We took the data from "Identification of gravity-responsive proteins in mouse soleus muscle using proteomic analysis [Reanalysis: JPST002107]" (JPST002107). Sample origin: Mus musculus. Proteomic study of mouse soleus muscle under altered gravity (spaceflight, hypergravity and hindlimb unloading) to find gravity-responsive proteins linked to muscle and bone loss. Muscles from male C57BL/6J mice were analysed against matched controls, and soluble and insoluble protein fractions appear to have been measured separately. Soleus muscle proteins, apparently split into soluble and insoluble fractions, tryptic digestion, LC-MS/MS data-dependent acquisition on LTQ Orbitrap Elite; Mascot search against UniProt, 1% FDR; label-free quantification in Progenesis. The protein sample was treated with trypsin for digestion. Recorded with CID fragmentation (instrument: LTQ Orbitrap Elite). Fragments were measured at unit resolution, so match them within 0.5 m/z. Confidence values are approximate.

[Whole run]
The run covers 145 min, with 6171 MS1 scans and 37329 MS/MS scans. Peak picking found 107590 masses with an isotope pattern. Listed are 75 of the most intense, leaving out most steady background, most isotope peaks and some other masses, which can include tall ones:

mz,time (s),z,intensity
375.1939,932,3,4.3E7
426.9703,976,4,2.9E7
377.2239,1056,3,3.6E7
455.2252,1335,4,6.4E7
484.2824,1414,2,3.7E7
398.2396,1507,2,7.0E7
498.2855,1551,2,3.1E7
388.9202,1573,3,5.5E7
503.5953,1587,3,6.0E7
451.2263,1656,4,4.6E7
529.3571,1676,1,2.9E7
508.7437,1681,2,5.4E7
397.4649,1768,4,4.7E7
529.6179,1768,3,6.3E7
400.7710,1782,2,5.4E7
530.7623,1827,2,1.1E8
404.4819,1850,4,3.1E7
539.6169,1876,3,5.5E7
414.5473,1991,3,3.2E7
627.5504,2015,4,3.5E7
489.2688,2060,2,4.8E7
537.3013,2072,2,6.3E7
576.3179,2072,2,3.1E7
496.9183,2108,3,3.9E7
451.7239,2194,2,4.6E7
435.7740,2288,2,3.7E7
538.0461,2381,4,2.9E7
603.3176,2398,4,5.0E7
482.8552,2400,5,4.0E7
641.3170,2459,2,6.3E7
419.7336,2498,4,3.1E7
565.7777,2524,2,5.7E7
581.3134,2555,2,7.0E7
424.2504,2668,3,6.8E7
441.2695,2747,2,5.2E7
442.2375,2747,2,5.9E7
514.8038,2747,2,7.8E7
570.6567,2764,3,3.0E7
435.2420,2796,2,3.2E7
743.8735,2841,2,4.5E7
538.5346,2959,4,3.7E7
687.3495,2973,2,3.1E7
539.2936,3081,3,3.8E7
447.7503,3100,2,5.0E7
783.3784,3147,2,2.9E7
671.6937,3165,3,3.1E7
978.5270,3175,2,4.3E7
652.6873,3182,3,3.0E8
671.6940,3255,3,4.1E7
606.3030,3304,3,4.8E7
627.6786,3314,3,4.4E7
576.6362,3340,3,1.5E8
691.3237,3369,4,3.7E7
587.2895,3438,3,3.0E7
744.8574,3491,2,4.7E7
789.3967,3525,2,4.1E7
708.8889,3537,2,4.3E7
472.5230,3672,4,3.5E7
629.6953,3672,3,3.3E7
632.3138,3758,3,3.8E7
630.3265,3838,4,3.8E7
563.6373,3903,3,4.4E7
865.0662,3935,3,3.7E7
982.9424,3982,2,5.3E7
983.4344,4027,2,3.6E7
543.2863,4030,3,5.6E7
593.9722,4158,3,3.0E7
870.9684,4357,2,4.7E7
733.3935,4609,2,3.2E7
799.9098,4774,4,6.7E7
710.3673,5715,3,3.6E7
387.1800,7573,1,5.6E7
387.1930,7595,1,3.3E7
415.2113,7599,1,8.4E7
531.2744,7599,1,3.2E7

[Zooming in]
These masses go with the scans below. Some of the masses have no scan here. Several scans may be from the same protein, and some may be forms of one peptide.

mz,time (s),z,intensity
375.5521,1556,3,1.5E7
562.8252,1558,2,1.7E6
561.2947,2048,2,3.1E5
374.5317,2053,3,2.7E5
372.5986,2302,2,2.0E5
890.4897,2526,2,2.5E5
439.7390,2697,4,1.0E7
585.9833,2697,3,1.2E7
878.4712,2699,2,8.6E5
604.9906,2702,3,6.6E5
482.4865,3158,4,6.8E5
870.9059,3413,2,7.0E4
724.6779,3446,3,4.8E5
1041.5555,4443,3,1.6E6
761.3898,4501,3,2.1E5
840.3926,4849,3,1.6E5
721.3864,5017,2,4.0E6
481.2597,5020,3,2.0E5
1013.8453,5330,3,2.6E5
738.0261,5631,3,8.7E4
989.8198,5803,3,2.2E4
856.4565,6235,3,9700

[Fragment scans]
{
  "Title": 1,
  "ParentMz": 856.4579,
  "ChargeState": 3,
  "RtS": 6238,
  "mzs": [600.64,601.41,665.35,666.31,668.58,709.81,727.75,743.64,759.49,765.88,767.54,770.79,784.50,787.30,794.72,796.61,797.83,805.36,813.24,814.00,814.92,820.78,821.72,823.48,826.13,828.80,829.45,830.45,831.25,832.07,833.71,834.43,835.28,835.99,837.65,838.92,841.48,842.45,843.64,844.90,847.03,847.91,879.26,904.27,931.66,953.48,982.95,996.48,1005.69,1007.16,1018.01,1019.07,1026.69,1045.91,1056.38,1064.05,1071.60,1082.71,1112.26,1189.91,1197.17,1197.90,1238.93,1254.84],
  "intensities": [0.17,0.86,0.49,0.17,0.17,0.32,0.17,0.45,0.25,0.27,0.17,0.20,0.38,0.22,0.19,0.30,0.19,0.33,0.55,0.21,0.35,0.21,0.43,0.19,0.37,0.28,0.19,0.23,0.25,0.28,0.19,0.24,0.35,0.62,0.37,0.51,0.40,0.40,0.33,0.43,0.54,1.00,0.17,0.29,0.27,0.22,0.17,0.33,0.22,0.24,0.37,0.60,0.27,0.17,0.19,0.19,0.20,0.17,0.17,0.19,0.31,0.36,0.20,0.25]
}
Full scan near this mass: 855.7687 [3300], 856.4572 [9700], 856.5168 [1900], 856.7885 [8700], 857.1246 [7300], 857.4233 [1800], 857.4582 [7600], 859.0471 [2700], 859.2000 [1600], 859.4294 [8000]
Leading candidate: [Carbamidomethyl]-RNNLLQAELEELRAVVEQTER [low]
Peak labels: 931.66 -> y8, 665.35 -> y11^2, 1007.16 -> y17^2, 1064.05 -> y18^2, 668.58 -> b5, 796.61 -> b6, 996.48 -> b8, 904.27 -> b15^2, 953.48 -> b16^2, 1018.01 -> b17^2, 1197.17 -> b20^2

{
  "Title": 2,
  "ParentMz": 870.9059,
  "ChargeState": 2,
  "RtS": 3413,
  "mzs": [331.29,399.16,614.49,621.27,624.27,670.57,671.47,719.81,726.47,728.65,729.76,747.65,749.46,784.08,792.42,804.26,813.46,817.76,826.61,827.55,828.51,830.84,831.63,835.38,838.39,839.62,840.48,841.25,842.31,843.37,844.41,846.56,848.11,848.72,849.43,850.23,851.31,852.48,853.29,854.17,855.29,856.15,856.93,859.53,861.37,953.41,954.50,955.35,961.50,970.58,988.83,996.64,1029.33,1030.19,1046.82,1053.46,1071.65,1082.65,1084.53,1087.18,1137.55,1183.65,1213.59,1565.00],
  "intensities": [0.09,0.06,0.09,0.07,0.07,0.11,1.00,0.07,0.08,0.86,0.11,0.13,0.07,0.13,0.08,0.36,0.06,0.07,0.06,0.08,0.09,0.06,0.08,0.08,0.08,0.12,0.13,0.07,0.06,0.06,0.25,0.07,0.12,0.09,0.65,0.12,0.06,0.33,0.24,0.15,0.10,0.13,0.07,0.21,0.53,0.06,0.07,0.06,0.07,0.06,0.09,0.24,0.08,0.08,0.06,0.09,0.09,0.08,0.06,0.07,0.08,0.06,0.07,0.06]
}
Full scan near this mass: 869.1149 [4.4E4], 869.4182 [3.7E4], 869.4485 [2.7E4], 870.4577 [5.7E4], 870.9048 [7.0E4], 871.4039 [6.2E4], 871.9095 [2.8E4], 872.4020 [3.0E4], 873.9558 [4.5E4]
Leading candidate: IDVAEEEK[Carbamyl]YDMEVK [very low] or IDVAEEEKYDMEVK[Carbamyl] [very low]
Peak labels, assuming the first: 621.27 -> y5, 784.08 -> y6, 1084.53 -> y8, 1213.59 -> y9, 671.47 -> y10^2, 399.16 -> b4

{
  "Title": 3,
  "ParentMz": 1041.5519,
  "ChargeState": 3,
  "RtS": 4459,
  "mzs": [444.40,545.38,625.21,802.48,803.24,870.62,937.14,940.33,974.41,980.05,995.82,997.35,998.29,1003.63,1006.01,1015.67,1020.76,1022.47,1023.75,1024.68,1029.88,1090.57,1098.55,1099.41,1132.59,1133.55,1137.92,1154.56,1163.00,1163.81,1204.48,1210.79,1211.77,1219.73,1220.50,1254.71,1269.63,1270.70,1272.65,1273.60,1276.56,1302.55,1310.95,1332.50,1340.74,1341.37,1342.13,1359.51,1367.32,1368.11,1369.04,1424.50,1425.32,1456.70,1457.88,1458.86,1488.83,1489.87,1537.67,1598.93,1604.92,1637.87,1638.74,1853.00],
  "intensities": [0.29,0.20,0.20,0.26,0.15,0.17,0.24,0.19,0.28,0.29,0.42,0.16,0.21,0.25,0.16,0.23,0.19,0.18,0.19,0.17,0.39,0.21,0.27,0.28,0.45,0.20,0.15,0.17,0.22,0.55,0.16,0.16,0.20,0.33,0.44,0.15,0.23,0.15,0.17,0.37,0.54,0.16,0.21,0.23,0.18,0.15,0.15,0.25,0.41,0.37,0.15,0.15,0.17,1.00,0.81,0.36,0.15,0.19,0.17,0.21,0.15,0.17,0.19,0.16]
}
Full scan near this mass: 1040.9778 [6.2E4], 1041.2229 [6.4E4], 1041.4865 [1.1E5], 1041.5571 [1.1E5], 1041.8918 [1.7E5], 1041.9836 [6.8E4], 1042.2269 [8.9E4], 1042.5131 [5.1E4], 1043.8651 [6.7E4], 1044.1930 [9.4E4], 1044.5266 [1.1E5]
Leading candidate: LAEQELIETSERVQLLHSQN[Deamidated]TSLINQK [low] or LAEQELIETSERVQLLHSQ[Deamidated]NTSLINQK [very low] or LAEQELIETSERVQLLHSQNTSLIN[Deamidated]QK [very low] or LAEQELIETSERVQLLHSQNTSLINQK with an M+1 precursor [very low]
Peak labels, assuming the first: 940.33 -> y16^2, 1099.41 -> y19^2, 1163.81 -> y20^2, 1220.50 -> y21^2, 1276.56 -> y22^2, 1341.37 -> y23^2, 870.62 -> b15^2, 1853.00 -> b16, 995.82 -> b17^2, 1254.71 -> b22^2, 1488.83 -> b26^2

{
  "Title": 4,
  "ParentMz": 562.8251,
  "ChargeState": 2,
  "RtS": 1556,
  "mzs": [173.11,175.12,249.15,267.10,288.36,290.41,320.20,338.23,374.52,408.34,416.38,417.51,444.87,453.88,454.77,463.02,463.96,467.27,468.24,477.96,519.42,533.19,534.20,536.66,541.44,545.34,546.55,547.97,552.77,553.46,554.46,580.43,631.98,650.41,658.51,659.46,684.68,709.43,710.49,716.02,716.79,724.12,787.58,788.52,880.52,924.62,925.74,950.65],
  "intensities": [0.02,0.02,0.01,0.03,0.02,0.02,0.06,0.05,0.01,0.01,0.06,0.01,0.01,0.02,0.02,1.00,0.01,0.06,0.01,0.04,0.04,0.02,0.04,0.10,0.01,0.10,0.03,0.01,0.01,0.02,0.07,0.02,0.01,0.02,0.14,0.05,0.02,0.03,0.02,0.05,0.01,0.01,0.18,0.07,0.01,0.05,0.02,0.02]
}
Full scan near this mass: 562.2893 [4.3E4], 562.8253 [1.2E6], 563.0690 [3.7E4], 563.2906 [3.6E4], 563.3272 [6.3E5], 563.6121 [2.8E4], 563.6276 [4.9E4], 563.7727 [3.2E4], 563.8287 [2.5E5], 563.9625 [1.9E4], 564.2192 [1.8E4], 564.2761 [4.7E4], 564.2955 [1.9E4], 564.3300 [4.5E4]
Leading candidate: SIHELEKIR [high]
Peak labels: 416.38 -> y3, 545.34 -> y4, 658.51 -> y5, 787.58 -> y6, 924.62 -> y7, 463.02 -> y7^2, 519.42 -> y8^2, 338.23 -> b3, 467.27 -> b4, 580.43 -> b5, 709.43 -> b6, 950.65 -> b8, 453.88 -> y7-18^2, 320.20 -> b3-18, 417.51 -> y3 iso1, 468.24 -> b4 iso1, 659.46 -> y5 iso1, 710.49 -> b6 iso1, 788.52 -> y6 iso1, 925.74 -> y7 iso1

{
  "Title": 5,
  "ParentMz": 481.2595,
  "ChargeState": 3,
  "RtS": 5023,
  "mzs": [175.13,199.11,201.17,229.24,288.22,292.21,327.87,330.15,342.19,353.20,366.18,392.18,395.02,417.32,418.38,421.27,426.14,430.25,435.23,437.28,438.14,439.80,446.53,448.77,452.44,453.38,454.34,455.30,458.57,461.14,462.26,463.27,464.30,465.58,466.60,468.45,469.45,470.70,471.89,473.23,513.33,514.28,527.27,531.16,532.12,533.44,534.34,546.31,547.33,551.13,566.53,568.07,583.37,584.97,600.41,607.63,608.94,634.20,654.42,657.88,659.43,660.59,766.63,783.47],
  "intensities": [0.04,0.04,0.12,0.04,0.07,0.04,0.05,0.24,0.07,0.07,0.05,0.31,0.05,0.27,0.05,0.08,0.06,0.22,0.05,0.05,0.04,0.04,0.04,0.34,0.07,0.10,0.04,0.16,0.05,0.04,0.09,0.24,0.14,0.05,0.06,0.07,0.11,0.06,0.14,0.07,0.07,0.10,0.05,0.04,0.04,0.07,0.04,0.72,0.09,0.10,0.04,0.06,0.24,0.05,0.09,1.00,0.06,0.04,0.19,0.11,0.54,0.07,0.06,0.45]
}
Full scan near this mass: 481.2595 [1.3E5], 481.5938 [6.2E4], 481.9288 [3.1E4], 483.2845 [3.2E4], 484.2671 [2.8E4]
Leading candidate: NNLLQAELEELR [high]
Peak labels: 175.13 -> y1, 288.22 -> y2, 417.32 -> y3, 546.31 -> y4, 659.43 -> y5, 330.15 -> y5^2, 430.25 -> y7^2, 551.13 -> y9^2, 607.63 -> y10^2, 229.24 -> b2, 342.19 -> b3, 455.30 -> b4, 583.37 -> b5, 654.42 -> b6, 783.47 -> b7, 392.18 -> b7^2, 448.77 -> b8^2, 513.33 -> b9^2, 437.28 -> b4-18, 201.17 -> a2, 418.38 -> y3 iso1, 547.33 -> y4 iso1, 660.59 -> y5 iso1

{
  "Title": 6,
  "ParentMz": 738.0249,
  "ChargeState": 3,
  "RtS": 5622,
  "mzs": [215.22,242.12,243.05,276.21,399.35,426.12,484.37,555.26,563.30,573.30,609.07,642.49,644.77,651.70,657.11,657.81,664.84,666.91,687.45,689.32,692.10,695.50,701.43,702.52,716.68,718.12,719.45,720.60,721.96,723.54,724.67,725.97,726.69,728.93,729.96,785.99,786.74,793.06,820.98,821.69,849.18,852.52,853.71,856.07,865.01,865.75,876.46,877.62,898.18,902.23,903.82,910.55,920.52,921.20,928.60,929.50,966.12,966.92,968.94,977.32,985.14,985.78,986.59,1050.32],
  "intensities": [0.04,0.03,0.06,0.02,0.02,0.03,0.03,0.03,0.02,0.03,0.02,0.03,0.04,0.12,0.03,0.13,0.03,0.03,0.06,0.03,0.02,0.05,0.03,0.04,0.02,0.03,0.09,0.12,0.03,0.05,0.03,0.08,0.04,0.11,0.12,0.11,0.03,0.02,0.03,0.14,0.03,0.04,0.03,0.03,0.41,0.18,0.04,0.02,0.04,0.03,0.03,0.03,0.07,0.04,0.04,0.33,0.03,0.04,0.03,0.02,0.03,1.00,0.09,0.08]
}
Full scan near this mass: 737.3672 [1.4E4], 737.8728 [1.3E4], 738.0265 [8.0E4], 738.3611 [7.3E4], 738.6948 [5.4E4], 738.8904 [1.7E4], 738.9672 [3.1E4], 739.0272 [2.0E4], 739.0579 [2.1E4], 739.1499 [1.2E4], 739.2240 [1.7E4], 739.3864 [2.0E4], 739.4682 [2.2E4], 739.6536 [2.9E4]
Leading candidate: LELQSALEEAEASLEHEEGK [fairly high]
Peak labels: 664.84 -> y12^2, 785.99 -> y14^2, 821.69 -> y15^2, 865.01 -> y16^2, 985.78 -> y18^2, 657.81 -> y18^3, 1050.32 -> y19^2, 243.05 -> b2, 484.37 -> b4, 642.49 -> b6, 720.60 -> y13-18^2, 215.22 -> a2, 651.70 -> y18-18^3 or y18-17^3

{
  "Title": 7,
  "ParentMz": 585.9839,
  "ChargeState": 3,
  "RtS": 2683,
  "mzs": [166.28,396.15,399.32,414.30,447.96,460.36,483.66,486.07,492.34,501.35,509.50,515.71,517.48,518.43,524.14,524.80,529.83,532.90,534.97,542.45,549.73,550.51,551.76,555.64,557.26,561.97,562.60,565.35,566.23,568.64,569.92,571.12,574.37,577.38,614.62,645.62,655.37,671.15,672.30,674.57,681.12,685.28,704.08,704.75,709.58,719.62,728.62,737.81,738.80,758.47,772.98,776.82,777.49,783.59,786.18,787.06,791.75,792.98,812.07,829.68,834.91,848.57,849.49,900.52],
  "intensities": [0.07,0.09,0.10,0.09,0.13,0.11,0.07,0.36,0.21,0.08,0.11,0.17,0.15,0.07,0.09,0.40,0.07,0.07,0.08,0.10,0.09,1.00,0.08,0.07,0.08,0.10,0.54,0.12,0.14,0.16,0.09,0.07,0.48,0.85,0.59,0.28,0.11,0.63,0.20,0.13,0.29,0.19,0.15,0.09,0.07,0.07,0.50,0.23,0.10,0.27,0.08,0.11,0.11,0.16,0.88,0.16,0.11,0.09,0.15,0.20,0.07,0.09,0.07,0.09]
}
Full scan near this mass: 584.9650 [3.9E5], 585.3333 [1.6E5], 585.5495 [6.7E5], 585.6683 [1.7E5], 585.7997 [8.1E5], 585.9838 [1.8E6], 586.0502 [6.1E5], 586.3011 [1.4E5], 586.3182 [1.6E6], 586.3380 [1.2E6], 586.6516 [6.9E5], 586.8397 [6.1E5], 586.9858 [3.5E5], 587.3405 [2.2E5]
Leading candidate: ANDDLKENIAIVERR [high]
Peak labels: 166.28 -> y2^2, 460.36 -> y3, 550.51 -> y9^2, 614.62 -> y10^2, 671.15 -> y11^2, 728.62 -> y12^2, 786.18 -> y13^2, 562.60 -> y14^3, 900.52 -> b8, 791.75 -> b14^2, 655.37 -> y5-17, 719.62 -> y12-18^2, 486.07 -> y8^2 or y12^3

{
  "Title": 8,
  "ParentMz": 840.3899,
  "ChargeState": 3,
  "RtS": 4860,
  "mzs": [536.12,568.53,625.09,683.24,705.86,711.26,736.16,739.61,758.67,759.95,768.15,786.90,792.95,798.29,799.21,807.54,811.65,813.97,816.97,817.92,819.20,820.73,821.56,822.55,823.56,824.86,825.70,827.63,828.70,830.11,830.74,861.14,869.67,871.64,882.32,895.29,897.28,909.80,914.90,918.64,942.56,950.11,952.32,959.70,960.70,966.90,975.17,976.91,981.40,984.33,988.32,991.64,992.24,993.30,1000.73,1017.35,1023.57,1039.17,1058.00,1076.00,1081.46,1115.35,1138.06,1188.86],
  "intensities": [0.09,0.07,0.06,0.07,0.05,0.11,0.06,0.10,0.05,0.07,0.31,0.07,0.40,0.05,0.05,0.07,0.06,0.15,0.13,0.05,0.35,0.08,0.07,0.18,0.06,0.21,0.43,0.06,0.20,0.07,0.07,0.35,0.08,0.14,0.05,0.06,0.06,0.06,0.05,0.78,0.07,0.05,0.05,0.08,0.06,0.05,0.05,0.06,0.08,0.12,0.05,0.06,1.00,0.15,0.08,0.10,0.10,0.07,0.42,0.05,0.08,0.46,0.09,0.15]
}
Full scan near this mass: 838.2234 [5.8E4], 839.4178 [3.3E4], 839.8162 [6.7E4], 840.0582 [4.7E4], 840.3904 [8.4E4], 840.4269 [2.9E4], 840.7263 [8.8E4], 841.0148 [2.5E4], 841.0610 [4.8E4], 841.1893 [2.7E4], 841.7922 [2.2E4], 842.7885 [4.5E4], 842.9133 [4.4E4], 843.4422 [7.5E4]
Leading candidate: AAFDMFDADGGGDISVKELGTVM[Oxidation]R with an M+1 precursor [very low]
Peak labels: 711.26 -> y13^2, 739.61 -> y14^2, 768.15 -> y15^2, 825.70 -> y16^2, 861.14 -> y17^2, 918.64 -> y18^2, 992.24 -> y19^2, 1115.35 -> y21^2, 1188.86 -> y22^2, 792.95 -> y22^3, 536.12 -> b5, 683.24 -> b6, 798.29 -> b7, 984.33 -> b9

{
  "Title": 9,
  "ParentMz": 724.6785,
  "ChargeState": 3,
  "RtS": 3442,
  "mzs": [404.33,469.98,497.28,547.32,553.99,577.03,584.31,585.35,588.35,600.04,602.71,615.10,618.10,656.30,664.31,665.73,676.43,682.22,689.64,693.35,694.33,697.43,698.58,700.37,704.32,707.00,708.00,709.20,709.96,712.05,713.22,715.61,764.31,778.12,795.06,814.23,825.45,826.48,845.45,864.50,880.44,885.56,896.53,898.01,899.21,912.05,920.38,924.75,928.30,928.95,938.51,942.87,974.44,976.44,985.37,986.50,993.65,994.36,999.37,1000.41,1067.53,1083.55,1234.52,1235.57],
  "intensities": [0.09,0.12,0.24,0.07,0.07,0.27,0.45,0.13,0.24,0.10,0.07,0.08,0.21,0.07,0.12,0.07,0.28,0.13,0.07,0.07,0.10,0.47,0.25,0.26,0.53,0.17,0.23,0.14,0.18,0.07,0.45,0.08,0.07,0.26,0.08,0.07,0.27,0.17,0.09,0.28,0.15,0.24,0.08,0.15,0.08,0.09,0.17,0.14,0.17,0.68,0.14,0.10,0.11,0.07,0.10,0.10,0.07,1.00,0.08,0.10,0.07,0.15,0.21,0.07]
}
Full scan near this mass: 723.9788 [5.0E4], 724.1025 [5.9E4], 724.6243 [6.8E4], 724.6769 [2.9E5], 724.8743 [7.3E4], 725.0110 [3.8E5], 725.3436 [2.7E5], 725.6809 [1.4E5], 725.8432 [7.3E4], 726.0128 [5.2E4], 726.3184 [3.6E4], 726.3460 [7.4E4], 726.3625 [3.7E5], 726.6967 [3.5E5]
Leading candidate: [Carbamidomethyl]-KMEGDLNEMEIQLSHANR [low] or K[Carbamidomethyl]MEGDLNEMEIQLSHANR [very low] or KM[Carbamidomethyl]EGDLNEMEIQLSHANR [very low]
Peak labels, assuming the first: 497.28 -> y4, 584.31 -> y5, 697.43 -> y6, 825.45 -> y7, 938.51 -> y8, 469.98 -> y8^2, 1067.53 -> y9, 600.04 -> y10^2, 664.31 -> y11^2, 778.12 -> y13^2, 994.36 -> y17^2, 845.45 -> b7, 974.44 -> b8, 1234.52 -> b10, 795.06 -> b13^2, 999.37 -> b17^2, 898.01 -> b15-18^2, 585.35 -> y5 iso1, 698.58 -> y6 iso1, 826.48 -> y7 iso1, 1235.57 -> b10 iso1

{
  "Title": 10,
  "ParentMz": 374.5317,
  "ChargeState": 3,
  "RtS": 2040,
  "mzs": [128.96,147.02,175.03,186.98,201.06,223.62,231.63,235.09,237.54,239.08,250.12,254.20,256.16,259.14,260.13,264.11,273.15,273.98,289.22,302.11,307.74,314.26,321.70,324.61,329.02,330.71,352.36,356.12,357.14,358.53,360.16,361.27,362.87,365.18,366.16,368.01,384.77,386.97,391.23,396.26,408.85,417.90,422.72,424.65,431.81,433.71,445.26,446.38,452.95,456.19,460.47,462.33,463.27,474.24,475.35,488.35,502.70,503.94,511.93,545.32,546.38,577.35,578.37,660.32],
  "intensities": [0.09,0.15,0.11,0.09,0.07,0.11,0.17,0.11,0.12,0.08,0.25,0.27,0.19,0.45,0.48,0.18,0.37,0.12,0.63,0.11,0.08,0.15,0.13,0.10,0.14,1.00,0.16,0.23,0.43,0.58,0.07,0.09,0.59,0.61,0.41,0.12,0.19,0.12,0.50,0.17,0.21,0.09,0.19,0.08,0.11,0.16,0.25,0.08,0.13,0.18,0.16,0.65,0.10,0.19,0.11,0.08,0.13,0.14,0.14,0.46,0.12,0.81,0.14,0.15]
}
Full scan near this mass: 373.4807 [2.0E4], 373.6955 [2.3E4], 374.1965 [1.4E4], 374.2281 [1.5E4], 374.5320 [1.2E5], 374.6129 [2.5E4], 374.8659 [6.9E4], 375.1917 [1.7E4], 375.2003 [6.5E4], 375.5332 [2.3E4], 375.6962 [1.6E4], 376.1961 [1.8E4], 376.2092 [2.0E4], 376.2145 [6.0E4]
Leading candidate: VRMSADAMLK [high]
Peak labels: 147.02 -> y1, 260.13 -> y2, 391.23 -> y3, 462.33 -> y4, 577.35 -> y5, 289.22 -> y5^2, 324.61 -> y6^2, 433.71 -> y8^2, 511.93 -> y9^2, 256.16 -> b2, 474.24 -> b4, 545.32 -> b5, 273.15 -> b5^2, 660.32 -> b6, 330.71 -> b6^2, 431.81 -> b8^2, 488.35 -> b9^2, 445.26 -> y4-17, 239.08 -> b2-17, 456.19 -> b4-18, 446.38 -> y4-17 iso1, 463.27 -> y4 iso1, 546.38 -> b5 iso1, 578.37 -> y5 iso1

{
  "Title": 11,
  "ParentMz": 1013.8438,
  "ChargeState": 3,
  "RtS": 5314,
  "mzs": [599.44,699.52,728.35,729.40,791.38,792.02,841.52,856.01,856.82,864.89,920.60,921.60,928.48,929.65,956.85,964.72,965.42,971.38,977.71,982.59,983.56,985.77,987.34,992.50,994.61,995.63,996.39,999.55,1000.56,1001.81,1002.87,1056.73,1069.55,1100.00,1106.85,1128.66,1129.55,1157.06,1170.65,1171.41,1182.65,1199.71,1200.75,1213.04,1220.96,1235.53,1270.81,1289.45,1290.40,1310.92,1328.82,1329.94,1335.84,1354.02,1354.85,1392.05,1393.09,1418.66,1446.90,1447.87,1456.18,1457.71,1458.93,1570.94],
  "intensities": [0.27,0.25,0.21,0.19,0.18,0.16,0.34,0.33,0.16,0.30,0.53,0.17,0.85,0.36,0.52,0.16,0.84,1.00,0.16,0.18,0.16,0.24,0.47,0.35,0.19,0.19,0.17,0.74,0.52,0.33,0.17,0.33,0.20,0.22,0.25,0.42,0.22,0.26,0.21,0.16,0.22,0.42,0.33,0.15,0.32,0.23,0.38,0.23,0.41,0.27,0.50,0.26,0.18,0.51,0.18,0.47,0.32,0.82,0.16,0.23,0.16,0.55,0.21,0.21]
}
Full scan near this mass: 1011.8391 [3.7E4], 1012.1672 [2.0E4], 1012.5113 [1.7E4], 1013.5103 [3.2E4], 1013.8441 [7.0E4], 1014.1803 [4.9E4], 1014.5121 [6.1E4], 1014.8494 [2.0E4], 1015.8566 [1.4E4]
Leading candidate: KQLEAEKLELQ[Deamidated]SALEEAEASLEHEEGK [medium] or KQLEAEKLELQSALEEAEASLEHEEGK with an M+1 precursor [very low]
Peak labels, assuming the first: 599.44 -> y5, 728.35 -> y6, 841.52 -> y7, 928.48 -> y8, 999.55 -> y9, 1128.66 -> y10, 1199.71 -> y11, 1328.82 -> y12, 1457.71 -> y13, 1570.94 -> y14, 864.89 -> y16^2, 1335.84 -> y24^2, 1392.05 -> y25^2, 1456.18 -> y26^2, 971.38 -> y26^3, 699.52 -> b6, 1069.55 -> b9, 792.02 -> b14^2, 956.85 -> b17^2, 1056.73 -> b19^2, 1157.06 -> b21^2, 1418.66 -> b25^2, 982.59 -> y9-17, 1182.65 -> y11-17 or b10, 1000.56 -> y9 iso1, 1129.55 -> y10 iso1, 1200.75 -> y11 iso1, 1329.94 -> y12 iso1

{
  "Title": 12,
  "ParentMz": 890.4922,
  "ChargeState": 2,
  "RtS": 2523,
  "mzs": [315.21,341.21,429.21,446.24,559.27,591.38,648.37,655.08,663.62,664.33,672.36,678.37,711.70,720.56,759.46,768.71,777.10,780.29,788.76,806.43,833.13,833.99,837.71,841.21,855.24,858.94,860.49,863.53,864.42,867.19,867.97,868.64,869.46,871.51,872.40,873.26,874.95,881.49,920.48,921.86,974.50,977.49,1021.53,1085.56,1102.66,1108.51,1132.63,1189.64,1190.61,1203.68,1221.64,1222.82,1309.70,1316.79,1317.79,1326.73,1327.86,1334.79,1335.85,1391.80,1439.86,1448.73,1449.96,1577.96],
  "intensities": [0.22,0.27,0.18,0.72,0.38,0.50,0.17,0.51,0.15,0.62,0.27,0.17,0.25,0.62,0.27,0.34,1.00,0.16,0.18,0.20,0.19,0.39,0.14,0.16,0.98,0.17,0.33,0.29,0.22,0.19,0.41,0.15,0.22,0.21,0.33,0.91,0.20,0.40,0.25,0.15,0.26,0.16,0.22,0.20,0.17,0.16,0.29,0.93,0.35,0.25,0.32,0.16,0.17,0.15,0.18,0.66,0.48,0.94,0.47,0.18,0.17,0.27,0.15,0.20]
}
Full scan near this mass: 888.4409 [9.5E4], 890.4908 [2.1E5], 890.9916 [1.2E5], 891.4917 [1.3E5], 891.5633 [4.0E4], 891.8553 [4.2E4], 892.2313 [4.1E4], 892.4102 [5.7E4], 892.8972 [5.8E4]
Leading candidate: no reliable match

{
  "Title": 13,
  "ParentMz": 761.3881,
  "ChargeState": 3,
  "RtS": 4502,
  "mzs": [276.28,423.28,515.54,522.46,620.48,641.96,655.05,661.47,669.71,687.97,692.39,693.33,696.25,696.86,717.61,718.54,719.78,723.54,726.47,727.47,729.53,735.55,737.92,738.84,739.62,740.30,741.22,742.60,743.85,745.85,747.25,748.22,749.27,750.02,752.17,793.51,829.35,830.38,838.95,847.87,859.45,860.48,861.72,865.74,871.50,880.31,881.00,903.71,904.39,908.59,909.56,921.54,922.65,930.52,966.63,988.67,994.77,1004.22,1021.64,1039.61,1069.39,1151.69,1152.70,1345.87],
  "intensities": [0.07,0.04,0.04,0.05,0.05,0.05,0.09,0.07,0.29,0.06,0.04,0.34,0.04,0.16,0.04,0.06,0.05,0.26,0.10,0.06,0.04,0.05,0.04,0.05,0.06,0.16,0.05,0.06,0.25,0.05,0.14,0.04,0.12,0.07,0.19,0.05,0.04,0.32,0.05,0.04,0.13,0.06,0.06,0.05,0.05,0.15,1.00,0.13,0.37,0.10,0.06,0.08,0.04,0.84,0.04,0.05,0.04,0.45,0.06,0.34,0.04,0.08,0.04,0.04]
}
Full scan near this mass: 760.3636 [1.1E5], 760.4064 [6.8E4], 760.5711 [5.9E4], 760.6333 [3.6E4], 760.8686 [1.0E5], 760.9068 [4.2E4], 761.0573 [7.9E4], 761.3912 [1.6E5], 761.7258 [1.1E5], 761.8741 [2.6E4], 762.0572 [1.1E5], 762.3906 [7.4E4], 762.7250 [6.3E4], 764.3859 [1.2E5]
Leading candidate: GFAFVTFDDHDTVDKIVVQ[Deamidated]K [very low]
Peak labels: 641.96 -> y11^2, 881.00 -> y15^2, 930.52 -> y16^2, 1039.61 -> y18^2, 423.28 -> b4, 522.46 -> b5, 921.54 -> y16-18^2, 830.38 -> y14^2 or y7, 1004.22 -> y17^2 or b18^2

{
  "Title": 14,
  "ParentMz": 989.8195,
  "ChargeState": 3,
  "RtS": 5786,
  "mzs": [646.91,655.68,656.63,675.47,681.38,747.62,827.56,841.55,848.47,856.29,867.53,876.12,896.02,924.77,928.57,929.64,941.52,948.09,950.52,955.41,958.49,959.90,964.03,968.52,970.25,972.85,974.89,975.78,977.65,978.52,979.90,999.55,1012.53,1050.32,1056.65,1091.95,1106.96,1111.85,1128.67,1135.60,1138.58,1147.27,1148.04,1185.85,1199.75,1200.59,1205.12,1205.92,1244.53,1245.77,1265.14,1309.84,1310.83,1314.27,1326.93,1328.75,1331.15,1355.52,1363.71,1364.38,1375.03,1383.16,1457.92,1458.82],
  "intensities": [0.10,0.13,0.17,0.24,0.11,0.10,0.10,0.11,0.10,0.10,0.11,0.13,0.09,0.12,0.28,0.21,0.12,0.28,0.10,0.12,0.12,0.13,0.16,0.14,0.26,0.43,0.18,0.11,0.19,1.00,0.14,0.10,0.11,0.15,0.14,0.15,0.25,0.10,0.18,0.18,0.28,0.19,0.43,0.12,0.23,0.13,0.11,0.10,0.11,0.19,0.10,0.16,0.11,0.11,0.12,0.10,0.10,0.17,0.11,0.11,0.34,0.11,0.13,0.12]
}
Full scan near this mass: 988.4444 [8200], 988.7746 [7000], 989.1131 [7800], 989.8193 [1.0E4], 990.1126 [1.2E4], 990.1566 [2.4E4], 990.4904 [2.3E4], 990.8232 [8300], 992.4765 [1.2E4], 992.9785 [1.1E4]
Leading candidate: QLEAEK[Carbamidomethyl]LELQSALEEAEASLEHEEGK [very low] or [Carbamidomethyl]-QLEAEKLELQSALEEAEASLEHEEGK [very low] or QLEAEKLELQSALE[Carbamidomethyl]EAEASLEHEEGK [very low] or QLEAEKLE[Carbamidomethyl]LQSALEEAEASLEHEEGK [very low]
Peak labels, assuming the first: 841.55 -> y7, 928.57 -> y8, 999.55 -> y9, 1128.67 -> y10, 1199.75 -> y11, 1328.75 -> y12, 1457.92 -> y13, 1050.32 -> y19^2, 1106.96 -> y20^2, 1363.71 -> y24^2, 1326.93 -> b11, 1111.85 -> b9 or b20-18^2, 929.64 -> y8 iso1, 1200.59 -> y11 iso1, 1458.82 -> y13 iso1

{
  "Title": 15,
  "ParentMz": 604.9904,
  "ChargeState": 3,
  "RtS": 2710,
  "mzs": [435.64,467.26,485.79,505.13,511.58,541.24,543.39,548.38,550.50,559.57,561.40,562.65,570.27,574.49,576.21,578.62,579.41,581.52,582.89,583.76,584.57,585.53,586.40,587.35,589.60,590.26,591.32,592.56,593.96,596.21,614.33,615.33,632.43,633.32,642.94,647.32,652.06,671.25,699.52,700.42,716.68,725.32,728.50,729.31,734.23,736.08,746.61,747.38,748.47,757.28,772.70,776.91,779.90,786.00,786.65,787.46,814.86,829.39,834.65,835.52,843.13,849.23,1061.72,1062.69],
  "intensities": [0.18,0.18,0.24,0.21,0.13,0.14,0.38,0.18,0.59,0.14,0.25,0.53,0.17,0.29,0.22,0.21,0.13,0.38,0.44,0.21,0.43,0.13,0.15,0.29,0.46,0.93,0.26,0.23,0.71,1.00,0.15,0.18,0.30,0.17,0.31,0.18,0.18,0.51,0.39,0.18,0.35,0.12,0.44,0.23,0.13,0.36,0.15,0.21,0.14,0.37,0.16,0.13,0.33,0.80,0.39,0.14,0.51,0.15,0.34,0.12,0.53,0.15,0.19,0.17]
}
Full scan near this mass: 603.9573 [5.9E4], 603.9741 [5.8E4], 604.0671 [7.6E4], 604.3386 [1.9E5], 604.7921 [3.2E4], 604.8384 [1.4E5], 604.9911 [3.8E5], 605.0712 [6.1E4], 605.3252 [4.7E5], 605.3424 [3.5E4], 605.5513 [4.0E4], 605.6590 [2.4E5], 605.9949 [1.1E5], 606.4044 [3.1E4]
Compared with scan 7, the neutral mass is about 57.02 Da heavier. Recurring here: that scan's y9^2, y10^2, y11^2, y12^2 and y13^2.
Leading candidate: [Carbamidomethyl]-ANDDLKENIAIVERR [low] or ANDDLK[Carbamidomethyl]ENIAIVERR [very low]
Peak labels, assuming the first: 485.79 -> y8^2, 550.50 -> y9^2, 614.33 -> y10^2, 671.25 -> y11^2, 728.50 -> y12^2, 786.00 -> y13^2, 843.13 -> y14^2, 586.40 -> b5

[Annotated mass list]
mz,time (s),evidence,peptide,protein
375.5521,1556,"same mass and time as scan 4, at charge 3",SIHELEKIR,Myh7
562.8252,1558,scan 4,SIHELEKIR,Myh7
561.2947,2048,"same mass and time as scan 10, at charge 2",VRMSADAMLK,Tnni2
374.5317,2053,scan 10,VRMSADAMLK,Tnni2
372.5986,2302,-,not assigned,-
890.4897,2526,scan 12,not assigned,-
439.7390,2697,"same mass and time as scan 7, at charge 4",ANDDLKENIAIVERR,Myh7 (or a close relative)
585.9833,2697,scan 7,ANDDLKENIAIVERR,Myh7 (or a close relative)
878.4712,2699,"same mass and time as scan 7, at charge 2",ANDDLKENIAIVERR,Myh7 (or a close relative)
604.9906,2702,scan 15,[Carbamidomethyl]-ANDDLKENIAIVERR (uncertain),"Myh7 (or a close relative), if the peptide is right"
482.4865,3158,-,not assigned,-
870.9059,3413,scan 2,IDVAEEEK[Carbamyl]YDMEVK (only a guess),"Tnni2, if the peptide is right"
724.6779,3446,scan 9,[Carbamidomethyl]-KMEGDLNEMEIQLSHANR (site uncertain),Myh7
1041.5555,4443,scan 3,LAEQELIETSERVQLLHSQN[Deamidated]TSLINQK (only a guess),"Myh7 (or a close relative), if the peptide is right"
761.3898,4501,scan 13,GFAFVTFDDHDTVDKIVVQ[Deamidated]K (only a guess),"Hnrnpa3, if the peptide is right"
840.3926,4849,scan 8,AAFDMFDADGGGDISVKELGTVM[Oxidation]R with an M+1 precursor (only a guess),"Tnnc2, if the peptide is right"
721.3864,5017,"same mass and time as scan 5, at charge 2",NNLLQAELEELR,Myh7 (or a close relative)
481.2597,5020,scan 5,NNLLQAELEELR,Myh7 (or a close relative)
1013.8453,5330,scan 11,KQLEAEKLELQ[Deamidated]SALEEAEASLEHEEGK (uncertain),Myh7
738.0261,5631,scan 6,LELQSALEEAEASLEHEEGK,Myh7 (or a close relative)
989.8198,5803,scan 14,QLEAEK[Carbamidomethyl]LELQSALEEAEASLEHEEGK (only a guess),"Myh7, if the peptide is right"
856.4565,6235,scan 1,[Carbamidomethyl]-RNNLLQAELEELRAVVEQTER (uncertain),"Myh7 (or a close relative), if the peptide is right"

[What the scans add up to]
- Scans 4, 5, 6, 7, 9 and 11: 6 peptides of Myosin-7 (Myh7, Q91Z83). These scans cover residues 1522-1557, 1617-1634 and 1663-1689 of its 1935 residues. 3 of the peptides could also come from a close relative. Scans 1, 3, 14 and 15 may belong here too.